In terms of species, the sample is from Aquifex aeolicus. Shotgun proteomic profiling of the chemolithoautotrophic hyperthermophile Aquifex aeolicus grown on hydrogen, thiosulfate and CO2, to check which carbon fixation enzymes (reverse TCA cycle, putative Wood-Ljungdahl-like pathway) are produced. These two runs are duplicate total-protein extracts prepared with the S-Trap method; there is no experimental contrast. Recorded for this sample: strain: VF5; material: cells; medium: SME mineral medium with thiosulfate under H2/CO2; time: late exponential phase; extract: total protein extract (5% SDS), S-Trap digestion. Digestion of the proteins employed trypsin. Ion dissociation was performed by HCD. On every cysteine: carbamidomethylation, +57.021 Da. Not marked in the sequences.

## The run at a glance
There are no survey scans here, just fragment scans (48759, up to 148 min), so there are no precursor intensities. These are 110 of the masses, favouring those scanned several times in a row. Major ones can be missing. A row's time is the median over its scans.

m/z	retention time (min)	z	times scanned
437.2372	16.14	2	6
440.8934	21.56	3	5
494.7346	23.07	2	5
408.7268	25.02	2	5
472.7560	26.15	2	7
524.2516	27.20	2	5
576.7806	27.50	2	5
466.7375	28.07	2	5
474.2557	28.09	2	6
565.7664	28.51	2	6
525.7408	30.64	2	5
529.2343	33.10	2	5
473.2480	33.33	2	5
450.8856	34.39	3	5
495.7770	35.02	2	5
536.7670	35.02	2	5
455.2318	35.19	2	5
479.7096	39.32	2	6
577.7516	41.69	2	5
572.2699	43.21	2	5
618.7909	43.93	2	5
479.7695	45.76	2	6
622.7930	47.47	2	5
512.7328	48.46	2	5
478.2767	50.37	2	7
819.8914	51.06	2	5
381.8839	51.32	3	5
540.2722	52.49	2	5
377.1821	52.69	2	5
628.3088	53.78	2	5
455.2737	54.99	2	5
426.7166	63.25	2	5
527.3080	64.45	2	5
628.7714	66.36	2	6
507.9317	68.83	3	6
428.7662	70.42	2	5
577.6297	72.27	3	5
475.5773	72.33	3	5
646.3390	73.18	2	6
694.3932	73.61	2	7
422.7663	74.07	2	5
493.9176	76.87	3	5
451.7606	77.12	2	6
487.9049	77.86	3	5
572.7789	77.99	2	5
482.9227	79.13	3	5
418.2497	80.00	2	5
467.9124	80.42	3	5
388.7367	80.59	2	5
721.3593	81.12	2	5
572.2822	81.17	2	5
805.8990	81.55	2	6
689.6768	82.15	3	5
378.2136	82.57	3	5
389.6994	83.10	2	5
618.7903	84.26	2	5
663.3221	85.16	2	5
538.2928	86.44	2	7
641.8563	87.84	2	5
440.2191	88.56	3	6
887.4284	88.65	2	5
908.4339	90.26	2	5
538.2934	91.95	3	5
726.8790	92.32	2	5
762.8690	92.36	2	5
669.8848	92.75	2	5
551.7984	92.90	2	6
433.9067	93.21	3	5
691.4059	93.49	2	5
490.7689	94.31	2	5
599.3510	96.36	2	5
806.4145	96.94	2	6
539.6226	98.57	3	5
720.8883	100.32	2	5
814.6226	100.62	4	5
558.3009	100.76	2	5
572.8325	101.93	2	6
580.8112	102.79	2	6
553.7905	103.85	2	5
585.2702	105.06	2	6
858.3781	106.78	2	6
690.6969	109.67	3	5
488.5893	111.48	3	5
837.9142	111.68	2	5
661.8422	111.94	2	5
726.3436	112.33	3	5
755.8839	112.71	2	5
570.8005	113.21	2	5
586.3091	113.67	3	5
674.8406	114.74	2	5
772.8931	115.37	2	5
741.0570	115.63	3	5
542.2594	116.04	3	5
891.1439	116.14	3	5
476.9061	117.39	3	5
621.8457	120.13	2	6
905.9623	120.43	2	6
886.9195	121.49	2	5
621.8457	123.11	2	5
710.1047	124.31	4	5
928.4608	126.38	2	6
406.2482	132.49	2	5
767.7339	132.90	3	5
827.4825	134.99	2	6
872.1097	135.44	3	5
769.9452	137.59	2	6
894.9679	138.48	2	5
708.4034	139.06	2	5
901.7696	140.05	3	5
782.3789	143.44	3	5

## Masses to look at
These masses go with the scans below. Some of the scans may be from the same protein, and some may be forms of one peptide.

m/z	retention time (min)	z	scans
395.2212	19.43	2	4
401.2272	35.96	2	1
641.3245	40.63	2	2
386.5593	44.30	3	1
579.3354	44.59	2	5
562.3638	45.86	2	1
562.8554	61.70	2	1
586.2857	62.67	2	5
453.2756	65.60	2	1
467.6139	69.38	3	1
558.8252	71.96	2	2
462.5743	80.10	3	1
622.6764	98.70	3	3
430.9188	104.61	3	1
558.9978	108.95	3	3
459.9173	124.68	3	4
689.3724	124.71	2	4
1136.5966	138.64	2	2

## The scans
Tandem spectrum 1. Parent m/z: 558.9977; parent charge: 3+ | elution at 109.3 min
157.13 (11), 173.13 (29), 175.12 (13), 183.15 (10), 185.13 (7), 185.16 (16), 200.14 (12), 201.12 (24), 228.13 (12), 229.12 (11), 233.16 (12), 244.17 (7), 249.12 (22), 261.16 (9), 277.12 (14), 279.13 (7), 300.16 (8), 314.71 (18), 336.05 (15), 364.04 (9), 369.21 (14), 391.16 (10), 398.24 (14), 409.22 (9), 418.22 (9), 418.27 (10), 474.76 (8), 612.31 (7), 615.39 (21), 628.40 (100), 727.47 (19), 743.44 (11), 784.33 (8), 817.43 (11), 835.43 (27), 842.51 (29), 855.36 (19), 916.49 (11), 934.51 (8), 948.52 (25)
Rank 1: KHPELTEIVPISALK
Confidence: 90%
Could also be: n/a
Source protein: GTPase Era (era, O67800)
Peak assignments: 157.13 = internal AL-28, 185.13 = internal AL, 201.12 = y4-17(2+), 314.71 = y6(2+), 369.21 = internal PISA, 409.22 = b7-18(2+), 418.22 = b7(2+), 418.27 = y4, 474.76 = b8(2+), 628.40 = y6, 727.47 = y7, 817.43 = b7-18, 835.43 = b7, 948.52 = b8

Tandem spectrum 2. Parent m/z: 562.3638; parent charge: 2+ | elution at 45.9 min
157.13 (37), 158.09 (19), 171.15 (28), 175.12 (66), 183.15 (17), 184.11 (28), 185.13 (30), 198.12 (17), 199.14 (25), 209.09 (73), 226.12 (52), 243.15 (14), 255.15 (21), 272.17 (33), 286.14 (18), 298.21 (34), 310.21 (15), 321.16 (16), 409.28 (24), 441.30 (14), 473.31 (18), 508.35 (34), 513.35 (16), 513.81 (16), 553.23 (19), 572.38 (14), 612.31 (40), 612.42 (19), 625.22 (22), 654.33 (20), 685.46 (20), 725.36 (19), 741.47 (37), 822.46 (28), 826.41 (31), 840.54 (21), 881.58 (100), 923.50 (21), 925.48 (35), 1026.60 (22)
Rank 1: NKPVIVVINK
Confidence: 75%
Could also be: n/a
Source protein: GTPase Era (era, O67800), if the peptide is right
Peak assignments: 226.12 = b2-17, 243.15 = b2, 310.21 = internal PVI, 409.28 = internal PVIV, 441.30 = y8(2+), 473.31 = y4, 508.35 = internal PVIVV, 572.38 = y5, 685.46 = y6, 881.58 = y8

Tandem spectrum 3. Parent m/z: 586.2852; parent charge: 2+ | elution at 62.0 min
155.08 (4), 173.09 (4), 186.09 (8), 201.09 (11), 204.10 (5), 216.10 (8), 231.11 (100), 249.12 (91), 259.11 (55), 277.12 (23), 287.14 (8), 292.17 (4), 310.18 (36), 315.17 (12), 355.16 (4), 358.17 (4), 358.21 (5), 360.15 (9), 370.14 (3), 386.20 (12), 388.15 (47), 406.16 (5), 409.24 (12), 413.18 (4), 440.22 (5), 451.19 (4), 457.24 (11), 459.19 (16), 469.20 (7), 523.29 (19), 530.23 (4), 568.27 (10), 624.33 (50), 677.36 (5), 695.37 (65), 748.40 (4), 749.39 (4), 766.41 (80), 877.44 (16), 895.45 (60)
Rank 1: EFEAATNVYK
Confidence: 99%
Could also be: n/a
Source protein: Uncharacterized protein aq_2088 (aq_2088, O67861)
Peak assignments: 155.08 = internal AT-18, 173.09 = internal AT, 201.09 = internal EA, 216.10 = internal TN, 249.12 = a2, 259.11 = b2-18, 277.12 = b2, 287.14 = internal ATN, 292.17 = y2-18, 310.18 = y2, 315.17 = internal TNV, 358.17 = internal AATN, 386.20 = internal ATNV, 388.15 = b3-18, 406.16 = b3, 409.24 = y3, 459.19 = b4-18, 523.29 = y4, 530.23 = b5-18, 624.33 = y5, 677.36 = y6-18, 695.37 = y6, 748.40 = y7-18, 749.39 = y7-17, 766.41 = y7, 877.44 = y8-18, 895.45 = y8

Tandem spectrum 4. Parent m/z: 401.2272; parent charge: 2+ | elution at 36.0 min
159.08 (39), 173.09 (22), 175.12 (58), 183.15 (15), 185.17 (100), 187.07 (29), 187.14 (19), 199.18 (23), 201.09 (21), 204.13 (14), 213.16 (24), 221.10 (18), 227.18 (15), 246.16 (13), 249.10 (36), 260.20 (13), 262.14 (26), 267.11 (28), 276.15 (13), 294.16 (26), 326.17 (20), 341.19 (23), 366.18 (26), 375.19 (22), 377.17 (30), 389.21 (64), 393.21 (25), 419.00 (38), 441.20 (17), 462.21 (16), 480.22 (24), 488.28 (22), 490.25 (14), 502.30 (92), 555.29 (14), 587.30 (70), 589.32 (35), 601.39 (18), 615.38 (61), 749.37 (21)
Rank 1: GEIIVDR
Confidence: 98%
Could also be: n/a
Source protein: GTPase Era (era, O67800)
Peak assignments: 159.08 = a2, 175.12 = y1, 187.07 = b2, 389.21 = y3, 502.30 = y4, 615.38 = y5
Probably co-isolated: EHVNVGTIGHVDHGK [z=4] - 204.13 = y2, 267.11 = b2, 341.19 = y3, 366.18 = b3, 480.22 = b4, 555.29 = y5, 749.37 = y7

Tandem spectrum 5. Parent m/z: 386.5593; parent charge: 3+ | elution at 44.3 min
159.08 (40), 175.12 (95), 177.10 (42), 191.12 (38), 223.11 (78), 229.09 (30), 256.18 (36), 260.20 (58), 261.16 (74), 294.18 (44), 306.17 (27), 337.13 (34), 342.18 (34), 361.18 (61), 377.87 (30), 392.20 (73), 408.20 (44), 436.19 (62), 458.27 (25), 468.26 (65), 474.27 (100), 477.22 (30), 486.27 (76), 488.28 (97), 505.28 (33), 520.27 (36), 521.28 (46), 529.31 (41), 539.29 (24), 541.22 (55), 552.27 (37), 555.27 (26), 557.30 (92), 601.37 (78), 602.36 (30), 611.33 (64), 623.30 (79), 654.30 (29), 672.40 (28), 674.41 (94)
Rank 1: RVETALNNLK
Confidence: 99%
Could also be: n/a
Source protein: Uncharacterized protein aq_2088 (aq_2088, O67861)
Peak assignments: 256.18 = b2, 260.20 = y2, 342.18 = internal LNN, 458.27 = a4, 468.26 = b4-18, 486.27 = b4, 488.28 = y4, 529.31 = a5, 539.29 = b5-18, 557.30 = b5, 601.37 = y5, 672.40 = y6

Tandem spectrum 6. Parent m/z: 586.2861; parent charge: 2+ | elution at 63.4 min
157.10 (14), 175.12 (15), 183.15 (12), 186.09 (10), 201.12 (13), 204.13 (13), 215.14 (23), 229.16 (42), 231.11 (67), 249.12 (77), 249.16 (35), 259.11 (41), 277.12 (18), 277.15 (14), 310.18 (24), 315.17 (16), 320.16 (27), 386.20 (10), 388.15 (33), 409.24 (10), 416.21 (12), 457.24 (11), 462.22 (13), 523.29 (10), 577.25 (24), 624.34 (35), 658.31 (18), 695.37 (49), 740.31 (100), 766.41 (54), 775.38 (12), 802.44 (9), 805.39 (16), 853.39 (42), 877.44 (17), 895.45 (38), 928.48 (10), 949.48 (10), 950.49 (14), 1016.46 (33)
Same precursor as scan 3. The peaks in common include scan 3's b2, y2, y3, y4, y5, y6, y7 and y8.
Rank 1: EFEAATNVYK
Confidence: 99%
Could also be: n/a
Source protein: Uncharacterized protein aq_2088 (aq_2088, O67861)
Peak assignments: 249.12 = a2, 259.11 = b2-18, 277.12 = b2, 310.18 = y2, 315.17 = internal TNV, 386.20 = internal ATNV, 388.15 = b3-18, 409.24 = y3, 523.29 = y4, 624.34 = y5, 695.37 = y6, 766.41 = y7, 877.44 = y8-18, 895.45 = y8
Probably co-isolated: GVYLYDEEGK [z=2] - 157.10 = b2, 204.13 = y2, 320.16 = b3, 462.22 = y4, 577.25 = y5, 740.31 = y6, 853.39 = y7, 1016.46 = y8

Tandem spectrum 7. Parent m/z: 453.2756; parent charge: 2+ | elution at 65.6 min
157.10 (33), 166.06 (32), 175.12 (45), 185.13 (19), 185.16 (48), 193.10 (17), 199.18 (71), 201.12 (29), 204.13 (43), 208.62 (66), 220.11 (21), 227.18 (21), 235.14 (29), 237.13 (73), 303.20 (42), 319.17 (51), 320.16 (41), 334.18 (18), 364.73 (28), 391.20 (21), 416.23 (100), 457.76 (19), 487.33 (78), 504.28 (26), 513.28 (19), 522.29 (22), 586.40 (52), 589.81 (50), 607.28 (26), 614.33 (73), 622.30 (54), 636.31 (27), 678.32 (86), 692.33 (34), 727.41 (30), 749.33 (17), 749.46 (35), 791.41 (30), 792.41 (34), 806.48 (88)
Rank 1: VGYVAIVGK
Confidence: 99%
Could also be: n/a
Source protein: GTPase Era (era, O67800)
Peak assignments: 157.10 = b2, 204.13 = y2, 303.20 = y3, 320.16 = b3, 334.18 = internal YVA, 391.20 = internal GYVA, 487.33 = y5, 586.40 = y6, 749.46 = y7, 806.48 = y8

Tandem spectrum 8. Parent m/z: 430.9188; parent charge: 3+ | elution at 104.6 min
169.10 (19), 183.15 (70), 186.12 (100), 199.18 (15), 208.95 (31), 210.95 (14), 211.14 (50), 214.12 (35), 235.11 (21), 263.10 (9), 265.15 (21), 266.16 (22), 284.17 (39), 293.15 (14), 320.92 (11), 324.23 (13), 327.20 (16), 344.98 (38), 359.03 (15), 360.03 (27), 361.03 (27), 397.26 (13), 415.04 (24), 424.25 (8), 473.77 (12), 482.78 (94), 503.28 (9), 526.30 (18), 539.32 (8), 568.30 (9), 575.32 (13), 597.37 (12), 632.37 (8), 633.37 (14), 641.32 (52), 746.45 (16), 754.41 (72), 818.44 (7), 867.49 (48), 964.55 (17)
Rank 1: NVLPLIDEIHK
Confidence: 99%
Could also be: n/a
Source protein: GTPase Era (era, O67800)
Peak assignments: 183.15 = internal LP-28, 186.12 = a2, 211.14 = internal LP, 214.12 = b2, 266.16 = y2-18, 284.17 = y2, 324.23 = internal LPL, 327.20 = b3, 397.26 = y3, 424.25 = b4, 473.77 = y8-18(2+), 482.78 = y8(2+), 526.30 = y4, 539.32 = y9(2+), 568.30 = internal PLIDE, 641.32 = y5, 754.41 = y6, 867.49 = y7, 964.55 = y8

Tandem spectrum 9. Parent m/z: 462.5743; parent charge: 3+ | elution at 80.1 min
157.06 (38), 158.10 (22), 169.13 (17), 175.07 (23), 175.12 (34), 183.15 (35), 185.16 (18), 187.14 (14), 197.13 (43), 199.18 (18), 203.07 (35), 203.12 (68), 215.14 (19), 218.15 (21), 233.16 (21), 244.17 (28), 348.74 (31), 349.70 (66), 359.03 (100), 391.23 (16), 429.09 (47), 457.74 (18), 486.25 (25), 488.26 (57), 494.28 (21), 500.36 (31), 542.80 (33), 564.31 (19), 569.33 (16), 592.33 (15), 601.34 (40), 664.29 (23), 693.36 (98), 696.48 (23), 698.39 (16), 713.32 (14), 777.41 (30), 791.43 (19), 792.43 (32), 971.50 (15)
Rank 1: SDVLGHSMVEIAK
Confidence: 99%
Could also be: n/a
Source protein: GTPase Era (era, O67800)
Peak assignments: 175.07 = a2, 203.07 = b2, 218.15 = y2, 457.74 = y8(2+), 486.25 = y9(2+), 542.80 = y10(2+), 592.33 = y11(2+), 693.36 = parent(2+), 777.41 = y7, 971.50 = y9

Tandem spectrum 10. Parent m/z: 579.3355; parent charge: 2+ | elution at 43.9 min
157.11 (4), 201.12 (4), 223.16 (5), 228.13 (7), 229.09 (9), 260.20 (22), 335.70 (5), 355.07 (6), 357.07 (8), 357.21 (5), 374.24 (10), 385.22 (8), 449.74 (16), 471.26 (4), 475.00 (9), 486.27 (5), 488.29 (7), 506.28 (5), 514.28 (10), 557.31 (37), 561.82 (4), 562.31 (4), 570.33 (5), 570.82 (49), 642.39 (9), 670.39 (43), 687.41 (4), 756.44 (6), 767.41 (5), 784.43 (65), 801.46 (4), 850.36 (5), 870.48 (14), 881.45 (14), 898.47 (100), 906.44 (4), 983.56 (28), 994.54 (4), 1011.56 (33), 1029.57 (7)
The same neutral mass as scan 5, at another charge and at about the same time. The peaks in common include scan 5's b4, b5, y2 and y4.
Rank 1: RVETALNNLK
Confidence: 99%
Could also be: n/a
Source protein: Uncharacterized protein aq_2088 (aq_2088, O67861)
Peak assignments: 228.13 = internal LN, 229.09 = internal NN, 260.20 = y2, 335.70 = b6(2+), 357.21 = y3-17, 374.24 = y3, 385.22 = b3, 449.74 = b8(2+), 471.26 = y4-17, 486.27 = b4, 488.29 = y4, 506.28 = b9(2+), 557.31 = b5, 570.33 = parent-18(2+), 570.82 = parent-17(2+), 642.39 = a6, 670.39 = b6, 756.44 = a7, 767.41 = b7-17, 784.43 = b7, 870.48 = a8, 881.45 = b8-17, 898.47 = b8, 983.56 = y9-18, 994.54 = b9-17, 1011.56 = b9

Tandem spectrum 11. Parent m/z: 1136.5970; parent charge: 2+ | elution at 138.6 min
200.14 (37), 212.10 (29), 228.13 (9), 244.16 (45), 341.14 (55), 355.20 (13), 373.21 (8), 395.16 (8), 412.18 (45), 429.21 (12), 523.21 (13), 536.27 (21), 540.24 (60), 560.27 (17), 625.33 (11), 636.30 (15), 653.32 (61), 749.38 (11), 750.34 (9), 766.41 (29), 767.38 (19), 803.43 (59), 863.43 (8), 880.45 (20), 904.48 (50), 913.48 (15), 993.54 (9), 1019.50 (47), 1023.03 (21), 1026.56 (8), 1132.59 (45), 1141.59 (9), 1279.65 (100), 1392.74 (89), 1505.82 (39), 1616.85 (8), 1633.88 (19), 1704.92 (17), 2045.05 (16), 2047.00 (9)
Rank 1: NIPNEAQIIFLDTPGIYEPK
Confidence: 99%
Could also be: n/a
Source protein: GTPase Era (era, O67800)
Peak assignments: 200.14 = a2, 212.10 = internal PN, 228.13 = b2, 244.16 = y2, 341.14 = internal PNE, 355.20 = y3-18, 373.21 = y3, 412.18 = internal PNEA, 536.27 = y4, 540.24 = internal PNEAQ, 560.27 = internal PGIYE, 653.32 = internal PNEAQI, 750.34 = b7-17, 803.43 = y7, 863.43 = b8-17, 880.45 = b8, 904.48 = y8, 993.54 = b9, 1019.50 = y9, 1023.03 = y18(2+), 1132.59 = y10, 1279.65 = y11, 1392.74 = y12, 1505.82 = y13, 1616.85 = y14-17, 1633.88 = y14, 1704.92 = y15, 2045.05 = y18

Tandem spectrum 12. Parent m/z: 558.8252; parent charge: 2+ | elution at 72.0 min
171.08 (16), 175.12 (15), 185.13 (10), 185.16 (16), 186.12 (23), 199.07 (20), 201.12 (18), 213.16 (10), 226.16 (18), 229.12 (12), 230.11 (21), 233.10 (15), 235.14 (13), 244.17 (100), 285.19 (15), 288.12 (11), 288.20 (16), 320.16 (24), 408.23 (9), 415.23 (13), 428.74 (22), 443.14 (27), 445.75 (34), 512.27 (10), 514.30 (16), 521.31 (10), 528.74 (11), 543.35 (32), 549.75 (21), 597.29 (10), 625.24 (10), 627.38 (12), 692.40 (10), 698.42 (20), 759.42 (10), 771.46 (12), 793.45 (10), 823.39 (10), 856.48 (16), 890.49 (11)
Relative to scan 7, this peptide measures about 211.10 Da heavier. Recurring here: scan 7's b3. Moved by the same mass: scan 7's y2 to 415.23 (y4 here), y3 to 514.30 (y5 here), y5 to 698.42 (y7 here).
Rank 1: VGYVAIVGKPN
Confidence: 90%
Could also be: n/a
Source protein: GTPase Era (era, O67800)
Peak assignments: 230.11 = y2, 320.16 = b3, 415.23 = y4, 514.30 = y5, 627.38 = y6, 698.42 = y7

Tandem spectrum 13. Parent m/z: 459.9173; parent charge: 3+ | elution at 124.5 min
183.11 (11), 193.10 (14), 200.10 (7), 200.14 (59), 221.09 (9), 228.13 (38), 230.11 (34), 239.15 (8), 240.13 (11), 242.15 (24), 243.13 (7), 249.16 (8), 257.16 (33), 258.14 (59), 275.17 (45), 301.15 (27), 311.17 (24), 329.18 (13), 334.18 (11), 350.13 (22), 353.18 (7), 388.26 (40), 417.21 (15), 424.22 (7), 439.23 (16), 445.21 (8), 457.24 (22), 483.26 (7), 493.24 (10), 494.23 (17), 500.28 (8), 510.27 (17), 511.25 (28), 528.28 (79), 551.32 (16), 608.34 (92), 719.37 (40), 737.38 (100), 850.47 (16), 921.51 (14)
Rank 1: NLTQALEGYIQK
Confidence: 99%
Could also be: n/a
Source protein: Uncharacterized protein aq_2088 (aq_2088, O67861)
Peak assignments: 193.10 = internal GY-28, 200.10 = internal QA, 200.14 = a2, 221.09 = internal GY, 228.13 = b2, 230.11 = internal TQ, 242.15 = internal IQ, 243.13 = internal LE, 257.16 = y2-18, 258.14 = y2-17, 275.17 = y2, 301.15 = internal TQA, 311.17 = b3-18, 329.18 = b3, 334.18 = internal GYI, 350.13 = internal EGY, 388.26 = y3, 439.23 = b4-18, 457.24 = b4, 500.28 = a5, 510.27 = b5-18, 511.25 = b5-17, 528.28 = b5, 551.32 = y4, 608.34 = y5, 719.37 = y6-18, 737.38 = y6, 850.47 = y7, 921.51 = y8

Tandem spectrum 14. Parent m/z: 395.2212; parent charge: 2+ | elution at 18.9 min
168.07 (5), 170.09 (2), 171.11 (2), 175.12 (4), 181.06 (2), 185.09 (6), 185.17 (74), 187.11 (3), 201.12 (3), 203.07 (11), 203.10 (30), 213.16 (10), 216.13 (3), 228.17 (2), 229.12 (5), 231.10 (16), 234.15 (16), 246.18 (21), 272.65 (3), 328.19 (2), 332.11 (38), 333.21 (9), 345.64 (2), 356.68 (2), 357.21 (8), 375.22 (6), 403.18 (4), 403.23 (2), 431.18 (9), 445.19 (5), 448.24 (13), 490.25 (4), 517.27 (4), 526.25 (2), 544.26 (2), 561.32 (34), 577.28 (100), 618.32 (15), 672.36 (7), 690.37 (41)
Rank 1: VISDEVK
Confidence: 99%
Could also be: n/a
Source protein: Uncharacterized protein aq_2088 (aq_2088, O67861)
Peak assignments: 185.17 = a2, 201.12 = internal IS, 203.07 = internal SD, 213.16 = b2, 228.17 = y2-18, 229.12 = internal EV, 246.18 = y2, 332.11 = internal SDE, 357.21 = y3-18, 375.22 = y3, 431.18 = internal SDEV, 445.19 = internal ISDE, 490.25 = y4, 526.25 = b5-18, 544.26 = b5, 577.28 = y5, 672.36 = y6-18, 690.37 = y6

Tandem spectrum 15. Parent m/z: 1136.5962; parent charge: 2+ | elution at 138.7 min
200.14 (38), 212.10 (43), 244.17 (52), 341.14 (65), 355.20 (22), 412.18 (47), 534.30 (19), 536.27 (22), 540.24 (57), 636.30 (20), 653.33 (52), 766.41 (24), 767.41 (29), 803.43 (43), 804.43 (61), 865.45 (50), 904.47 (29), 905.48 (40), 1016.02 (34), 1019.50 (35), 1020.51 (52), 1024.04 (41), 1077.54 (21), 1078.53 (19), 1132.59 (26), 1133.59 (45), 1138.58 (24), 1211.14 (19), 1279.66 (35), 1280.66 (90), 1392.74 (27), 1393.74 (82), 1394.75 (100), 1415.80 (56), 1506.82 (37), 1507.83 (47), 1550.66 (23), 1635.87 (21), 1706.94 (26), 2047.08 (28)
The same precursor as scan 11 and at about the same time. Shared peaks include that scan's y2, y4, y7, y8, y9, y10, y11 and y12.
Rank 1: NIPNEAQIIFLDTPGIYEPK
Confidence: 90%
Could also be: n/a
Source protein: GTPase Era (era, O67800)
Peak assignments: 200.14 = a2, 244.17 = y2, 341.14 = internal PNE, 355.20 = y3-18, 412.18 = internal PNEA, 536.27 = y4, 540.24 = internal PNEAQ, 653.33 = internal PNEAQI, 803.43 = y7, 904.47 = y8, 1019.50 = y9, 1132.59 = y10, 1279.66 = y11, 1392.74 = y12

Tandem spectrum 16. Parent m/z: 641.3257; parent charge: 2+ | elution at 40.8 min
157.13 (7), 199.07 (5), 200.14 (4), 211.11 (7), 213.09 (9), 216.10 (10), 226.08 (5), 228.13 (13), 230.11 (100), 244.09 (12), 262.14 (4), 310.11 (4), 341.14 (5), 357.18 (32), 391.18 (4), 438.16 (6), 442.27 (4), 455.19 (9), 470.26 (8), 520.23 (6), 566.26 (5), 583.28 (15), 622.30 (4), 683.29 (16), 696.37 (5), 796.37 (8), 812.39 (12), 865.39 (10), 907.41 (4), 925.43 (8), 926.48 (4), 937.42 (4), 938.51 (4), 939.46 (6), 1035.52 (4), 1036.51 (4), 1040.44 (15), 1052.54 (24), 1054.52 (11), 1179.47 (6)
Rank 1: INEIKPGDANPN
Confidence: 85%
Could also be: n/a
Source protein: GTPase Era (era, O67800)
Peak assignments: 200.14 = a2, 211.11 = b2-17, 213.09 = y2-17, 216.10 = internal NE-28, 226.08 = internal NE-18, 228.13 = b2, 230.11 = y2, 244.09 = internal NE, 341.14 = internal PGDA, 357.18 = b3, 442.27 = a4, 455.19 = internal PGDAN, 470.26 = b4, 812.39 = y8, 1036.51 = y10-18, 1052.54 = b10, 1054.52 = y10

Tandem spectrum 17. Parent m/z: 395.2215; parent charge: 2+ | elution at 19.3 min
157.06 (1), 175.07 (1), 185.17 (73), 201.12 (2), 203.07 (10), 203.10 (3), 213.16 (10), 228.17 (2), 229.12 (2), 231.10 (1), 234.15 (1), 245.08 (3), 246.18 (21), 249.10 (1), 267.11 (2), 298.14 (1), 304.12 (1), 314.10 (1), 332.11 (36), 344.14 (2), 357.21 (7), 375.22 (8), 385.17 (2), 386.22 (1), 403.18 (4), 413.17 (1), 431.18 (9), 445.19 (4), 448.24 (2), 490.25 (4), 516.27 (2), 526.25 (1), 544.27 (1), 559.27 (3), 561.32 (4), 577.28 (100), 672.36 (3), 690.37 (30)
Same precursor as scan 14 and at about the same time. Recurring here: scan 14's b2, b5, y2, y3, y4, y5 and y6.
Rank 1: VISDEVK
Confidence: 99%
Could also be: n/a
Source protein: Uncharacterized protein aq_2088 (aq_2088, O67861)
Peak assignments: 175.07 = internal SD-28, 185.17 = a2, 201.12 = internal IS, 203.07 = internal SD, 213.16 = b2, 228.17 = y2-18, 229.12 = internal EV, 245.08 = internal DE, 246.18 = y2, 314.10 = internal SDE-18, 332.11 = internal SDE, 344.14 = internal DEV, 357.21 = y3-18, 375.22 = y3, 386.22 = parent-18(2+), 431.18 = internal SDEV, 445.19 = internal ISDE, 490.25 = y4, 516.27 = a5, 526.25 = b5-18, 544.27 = b5, 559.27 = y5-18, 577.28 = y5, 672.36 = y6-18, 690.37 = y6

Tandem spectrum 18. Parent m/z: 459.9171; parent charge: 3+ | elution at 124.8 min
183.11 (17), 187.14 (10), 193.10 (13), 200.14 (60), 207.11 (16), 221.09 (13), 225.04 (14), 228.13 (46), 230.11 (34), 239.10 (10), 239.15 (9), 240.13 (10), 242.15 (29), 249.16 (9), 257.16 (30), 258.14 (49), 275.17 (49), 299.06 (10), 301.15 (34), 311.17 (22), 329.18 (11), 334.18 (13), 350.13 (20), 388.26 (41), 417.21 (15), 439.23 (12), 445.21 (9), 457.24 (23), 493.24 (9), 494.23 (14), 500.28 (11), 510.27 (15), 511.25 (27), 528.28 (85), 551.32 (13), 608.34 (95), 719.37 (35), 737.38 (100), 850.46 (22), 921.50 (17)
Same precursor as scan 13 and at about the same time. Shared peaks include scan 13's b5, y2, y3, y4, y5, y6, y7 and y8.
Rank 1: NLTQALEGYIQK
Confidence: 99%
Could also be: n/a
Source protein: Uncharacterized protein aq_2088 (aq_2088, O67861)
Peak assignments: 193.10 = internal GY-28, 200.14 = a2, 221.09 = internal GY, 228.13 = b2, 230.11 = internal TQ, 242.15 = internal IQ, 257.16 = y2-18, 258.14 = y2-17, 275.17 = y2, 301.15 = internal TQA, 311.17 = b3-18, 329.18 = b3, 334.18 = internal GYI, 350.13 = internal EGY, 388.26 = y3, 439.23 = b4-18, 457.24 = b4, 500.28 = a5, 510.27 = b5-18, 511.25 = b5-17, 528.28 = b5, 551.32 = y4, 608.34 = y5, 719.37 = y6-18, 737.38 = y6, 850.46 = y7, 921.50 = y8

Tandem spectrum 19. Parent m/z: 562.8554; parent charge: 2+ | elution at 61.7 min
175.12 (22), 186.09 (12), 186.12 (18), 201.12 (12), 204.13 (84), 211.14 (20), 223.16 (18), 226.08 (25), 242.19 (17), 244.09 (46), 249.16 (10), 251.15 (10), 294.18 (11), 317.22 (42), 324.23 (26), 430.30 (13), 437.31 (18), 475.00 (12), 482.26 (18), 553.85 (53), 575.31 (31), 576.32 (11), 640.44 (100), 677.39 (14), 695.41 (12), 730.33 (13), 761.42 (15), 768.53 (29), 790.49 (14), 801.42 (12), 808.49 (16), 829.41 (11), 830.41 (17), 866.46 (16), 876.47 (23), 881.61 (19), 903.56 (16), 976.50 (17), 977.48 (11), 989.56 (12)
Rank 1: ENLKPIIIGK
Confidence: 99%
Could also be: n/a
Source protein: GTPase Era (era, O67800)
Peak assignments: 186.12 = y2-18, 204.13 = y2, 211.14 = internal PI, 226.08 = b2-18, 242.19 = internal LK, 244.09 = b2, 317.22 = y3, 324.23 = internal PII, 430.30 = y4, 437.31 = internal PIII, 553.85 = parent-18(2+), 640.44 = y6, 677.39 = b6-18, 695.41 = b6, 768.53 = y7, 790.49 = b7-18, 808.49 = b7, 881.61 = y8, 903.56 = b8-18

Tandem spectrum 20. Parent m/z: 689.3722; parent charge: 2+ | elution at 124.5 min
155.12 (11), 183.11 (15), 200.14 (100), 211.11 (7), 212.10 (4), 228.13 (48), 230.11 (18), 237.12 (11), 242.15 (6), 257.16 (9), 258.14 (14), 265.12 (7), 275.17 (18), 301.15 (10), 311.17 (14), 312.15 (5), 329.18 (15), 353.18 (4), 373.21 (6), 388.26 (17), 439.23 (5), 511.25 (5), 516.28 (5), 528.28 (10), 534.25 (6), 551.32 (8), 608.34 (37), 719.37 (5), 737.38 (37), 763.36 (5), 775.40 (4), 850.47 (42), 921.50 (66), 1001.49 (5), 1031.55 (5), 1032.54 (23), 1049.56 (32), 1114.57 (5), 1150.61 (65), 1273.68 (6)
The same neutral mass as scan 13, at another charge and at about the same time. Recurring here: that scan's b5, y2, y3, y4, y5, y6, y7 and y8.
Rank 1: NLTQALEGYIQK
Confidence: 99%
Could also be: n/a
Source protein: Uncharacterized protein aq_2088 (aq_2088, O67861)
Peak assignments: 200.14 = a2, 211.11 = b2-17, 212.10 = internal TQ-18, 228.13 = b2, 230.11 = internal TQ, 242.15 = internal IQ, 257.16 = y2-18, 258.14 = y2-17, 275.17 = y2, 301.15 = internal TQA, 311.17 = b3-18, 329.18 = b3, 388.26 = y3, 439.23 = b4-18, 511.25 = b5-17, 516.28 = y9-18(2+), 528.28 = b5, 551.32 = y4, 608.34 = y5, 719.37 = y6-18, 737.38 = y6, 850.47 = y7, 921.50 = y8, 1031.55 = y9-18, 1032.54 = y9-17, 1049.56 = y9, 1150.61 = y10

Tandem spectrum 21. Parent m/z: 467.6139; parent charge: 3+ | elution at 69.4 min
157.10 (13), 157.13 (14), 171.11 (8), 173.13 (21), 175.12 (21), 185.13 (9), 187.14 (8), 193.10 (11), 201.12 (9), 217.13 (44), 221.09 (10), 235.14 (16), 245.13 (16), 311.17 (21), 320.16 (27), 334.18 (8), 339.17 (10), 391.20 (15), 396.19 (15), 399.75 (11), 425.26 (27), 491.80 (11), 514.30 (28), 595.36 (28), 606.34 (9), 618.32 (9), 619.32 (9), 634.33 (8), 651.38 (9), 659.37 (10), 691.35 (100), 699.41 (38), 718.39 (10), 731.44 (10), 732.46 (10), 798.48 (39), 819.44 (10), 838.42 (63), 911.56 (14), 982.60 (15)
Against scan 12, the neutral mass is about 284.18 Da heavier. The peaks in common include that scan's b3. Shifted by that mass: that scan's y2 to 514.30 (y5 here), y4 to 699.41 (y7 here), y5 to 798.48 (y8 here), y6 to 911.56 (y9 here), y7 to 982.60 (y10 here).
Rank 1: VGYVAIVGKPNVGK
Confidence: 99%
Could also be: n/a
Source protein: GTPase Era (era, O67800)
Peak assignments: 157.10 = b2, 311.17 = internal PNV, 320.16 = b3, 334.18 = internal YVA, 391.20 = internal GYVA, 399.75 = y8(2+), 491.80 = y10(2+), 514.30 = y5, 651.38 = y13(2+), 699.41 = y7, 798.48 = y8, 911.56 = y9, 982.60 = y10

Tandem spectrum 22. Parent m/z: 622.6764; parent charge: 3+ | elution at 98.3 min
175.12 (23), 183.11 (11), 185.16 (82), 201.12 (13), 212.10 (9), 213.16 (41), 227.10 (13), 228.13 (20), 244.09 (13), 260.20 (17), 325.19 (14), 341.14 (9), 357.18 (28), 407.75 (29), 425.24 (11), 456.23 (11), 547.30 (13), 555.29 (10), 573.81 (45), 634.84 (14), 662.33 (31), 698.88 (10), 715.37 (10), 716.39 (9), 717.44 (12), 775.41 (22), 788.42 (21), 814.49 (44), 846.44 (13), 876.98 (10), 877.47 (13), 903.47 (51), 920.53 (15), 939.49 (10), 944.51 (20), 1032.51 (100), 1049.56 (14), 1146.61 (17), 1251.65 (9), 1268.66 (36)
Against scan 16, the neutral mass is about 584.37 Da heavier. Shared peaks include scan 16's b2 and b3. Moved by the same mass: scan 16's y2 to 814.49 (y7 here).
Rank 1: INEIKPGDANPNMLVIK
Confidence: 99%
Could also be: n/a
Source protein: GTPase Era (era, O67800)
Peak assignments: 228.13 = b2, 244.09 = internal GDA, 260.20 = y2, 341.14 = internal PGDA, 357.18 = b3, 407.75 = y7(2+), 456.23 = internal PNML, 555.29 = internal PNMLV, 634.84 = y12(2+), 698.88 = y13(2+), 717.44 = y6, 814.49 = y7, 876.98 = y16(2+), 1251.65 = y12-17, 1268.66 = y12

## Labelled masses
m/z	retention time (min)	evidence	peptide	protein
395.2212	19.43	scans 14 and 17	VISDEVK	aq_2088
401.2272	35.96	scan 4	GEIIVDR	era
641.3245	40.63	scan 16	INEIKPGDANPN	era
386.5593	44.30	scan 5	RVETALNNLK	aq_2088
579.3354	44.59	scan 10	RVETALNNLK	aq_2088
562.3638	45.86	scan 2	NKPVIVVINK (uncertain)	era, if the peptide is right
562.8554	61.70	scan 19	ENLKPIIIGK	era
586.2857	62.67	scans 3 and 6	EFEAATNVYK	aq_2088
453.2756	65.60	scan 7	VGYVAIVGK	era
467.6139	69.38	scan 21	VGYVAIVGKPNVGK	era
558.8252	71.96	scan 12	VGYVAIVGKPN	era
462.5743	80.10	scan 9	SDVLGHSMVEIAK	era
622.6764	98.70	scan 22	INEIKPGDANPNMLVIK	era
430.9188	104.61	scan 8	NVLPLIDEIHK	era
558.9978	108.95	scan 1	KHPELTEIVPISALK	era
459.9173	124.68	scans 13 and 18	NLTQALEGYIQK	aq_2088
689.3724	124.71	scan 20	NLTQALEGYIQK	aq_2088
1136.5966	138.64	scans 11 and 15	NIPNEAQIIFLDTPGIYEPK	era

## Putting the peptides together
- Scans 1, 4, 7, 8, 9, 11, 12, 15, 16, 19, 21 and 22: 11 peptides of GTPase Era (era, O67800). These scans cover residues 3-16, 47-66, 68-80, 133-158 and 218-251 of its 301 residues. Scan 2 may belong here too.
- Scans 3, 5, 6, 10, 13, 14, 17, 18 and 20: 4 peptides of Uncharacterized protein aq_2088 (aq_2088, O67861). These scans cover residues 28-39, 77-83, 109-118 and 128-137 of its 168 residues.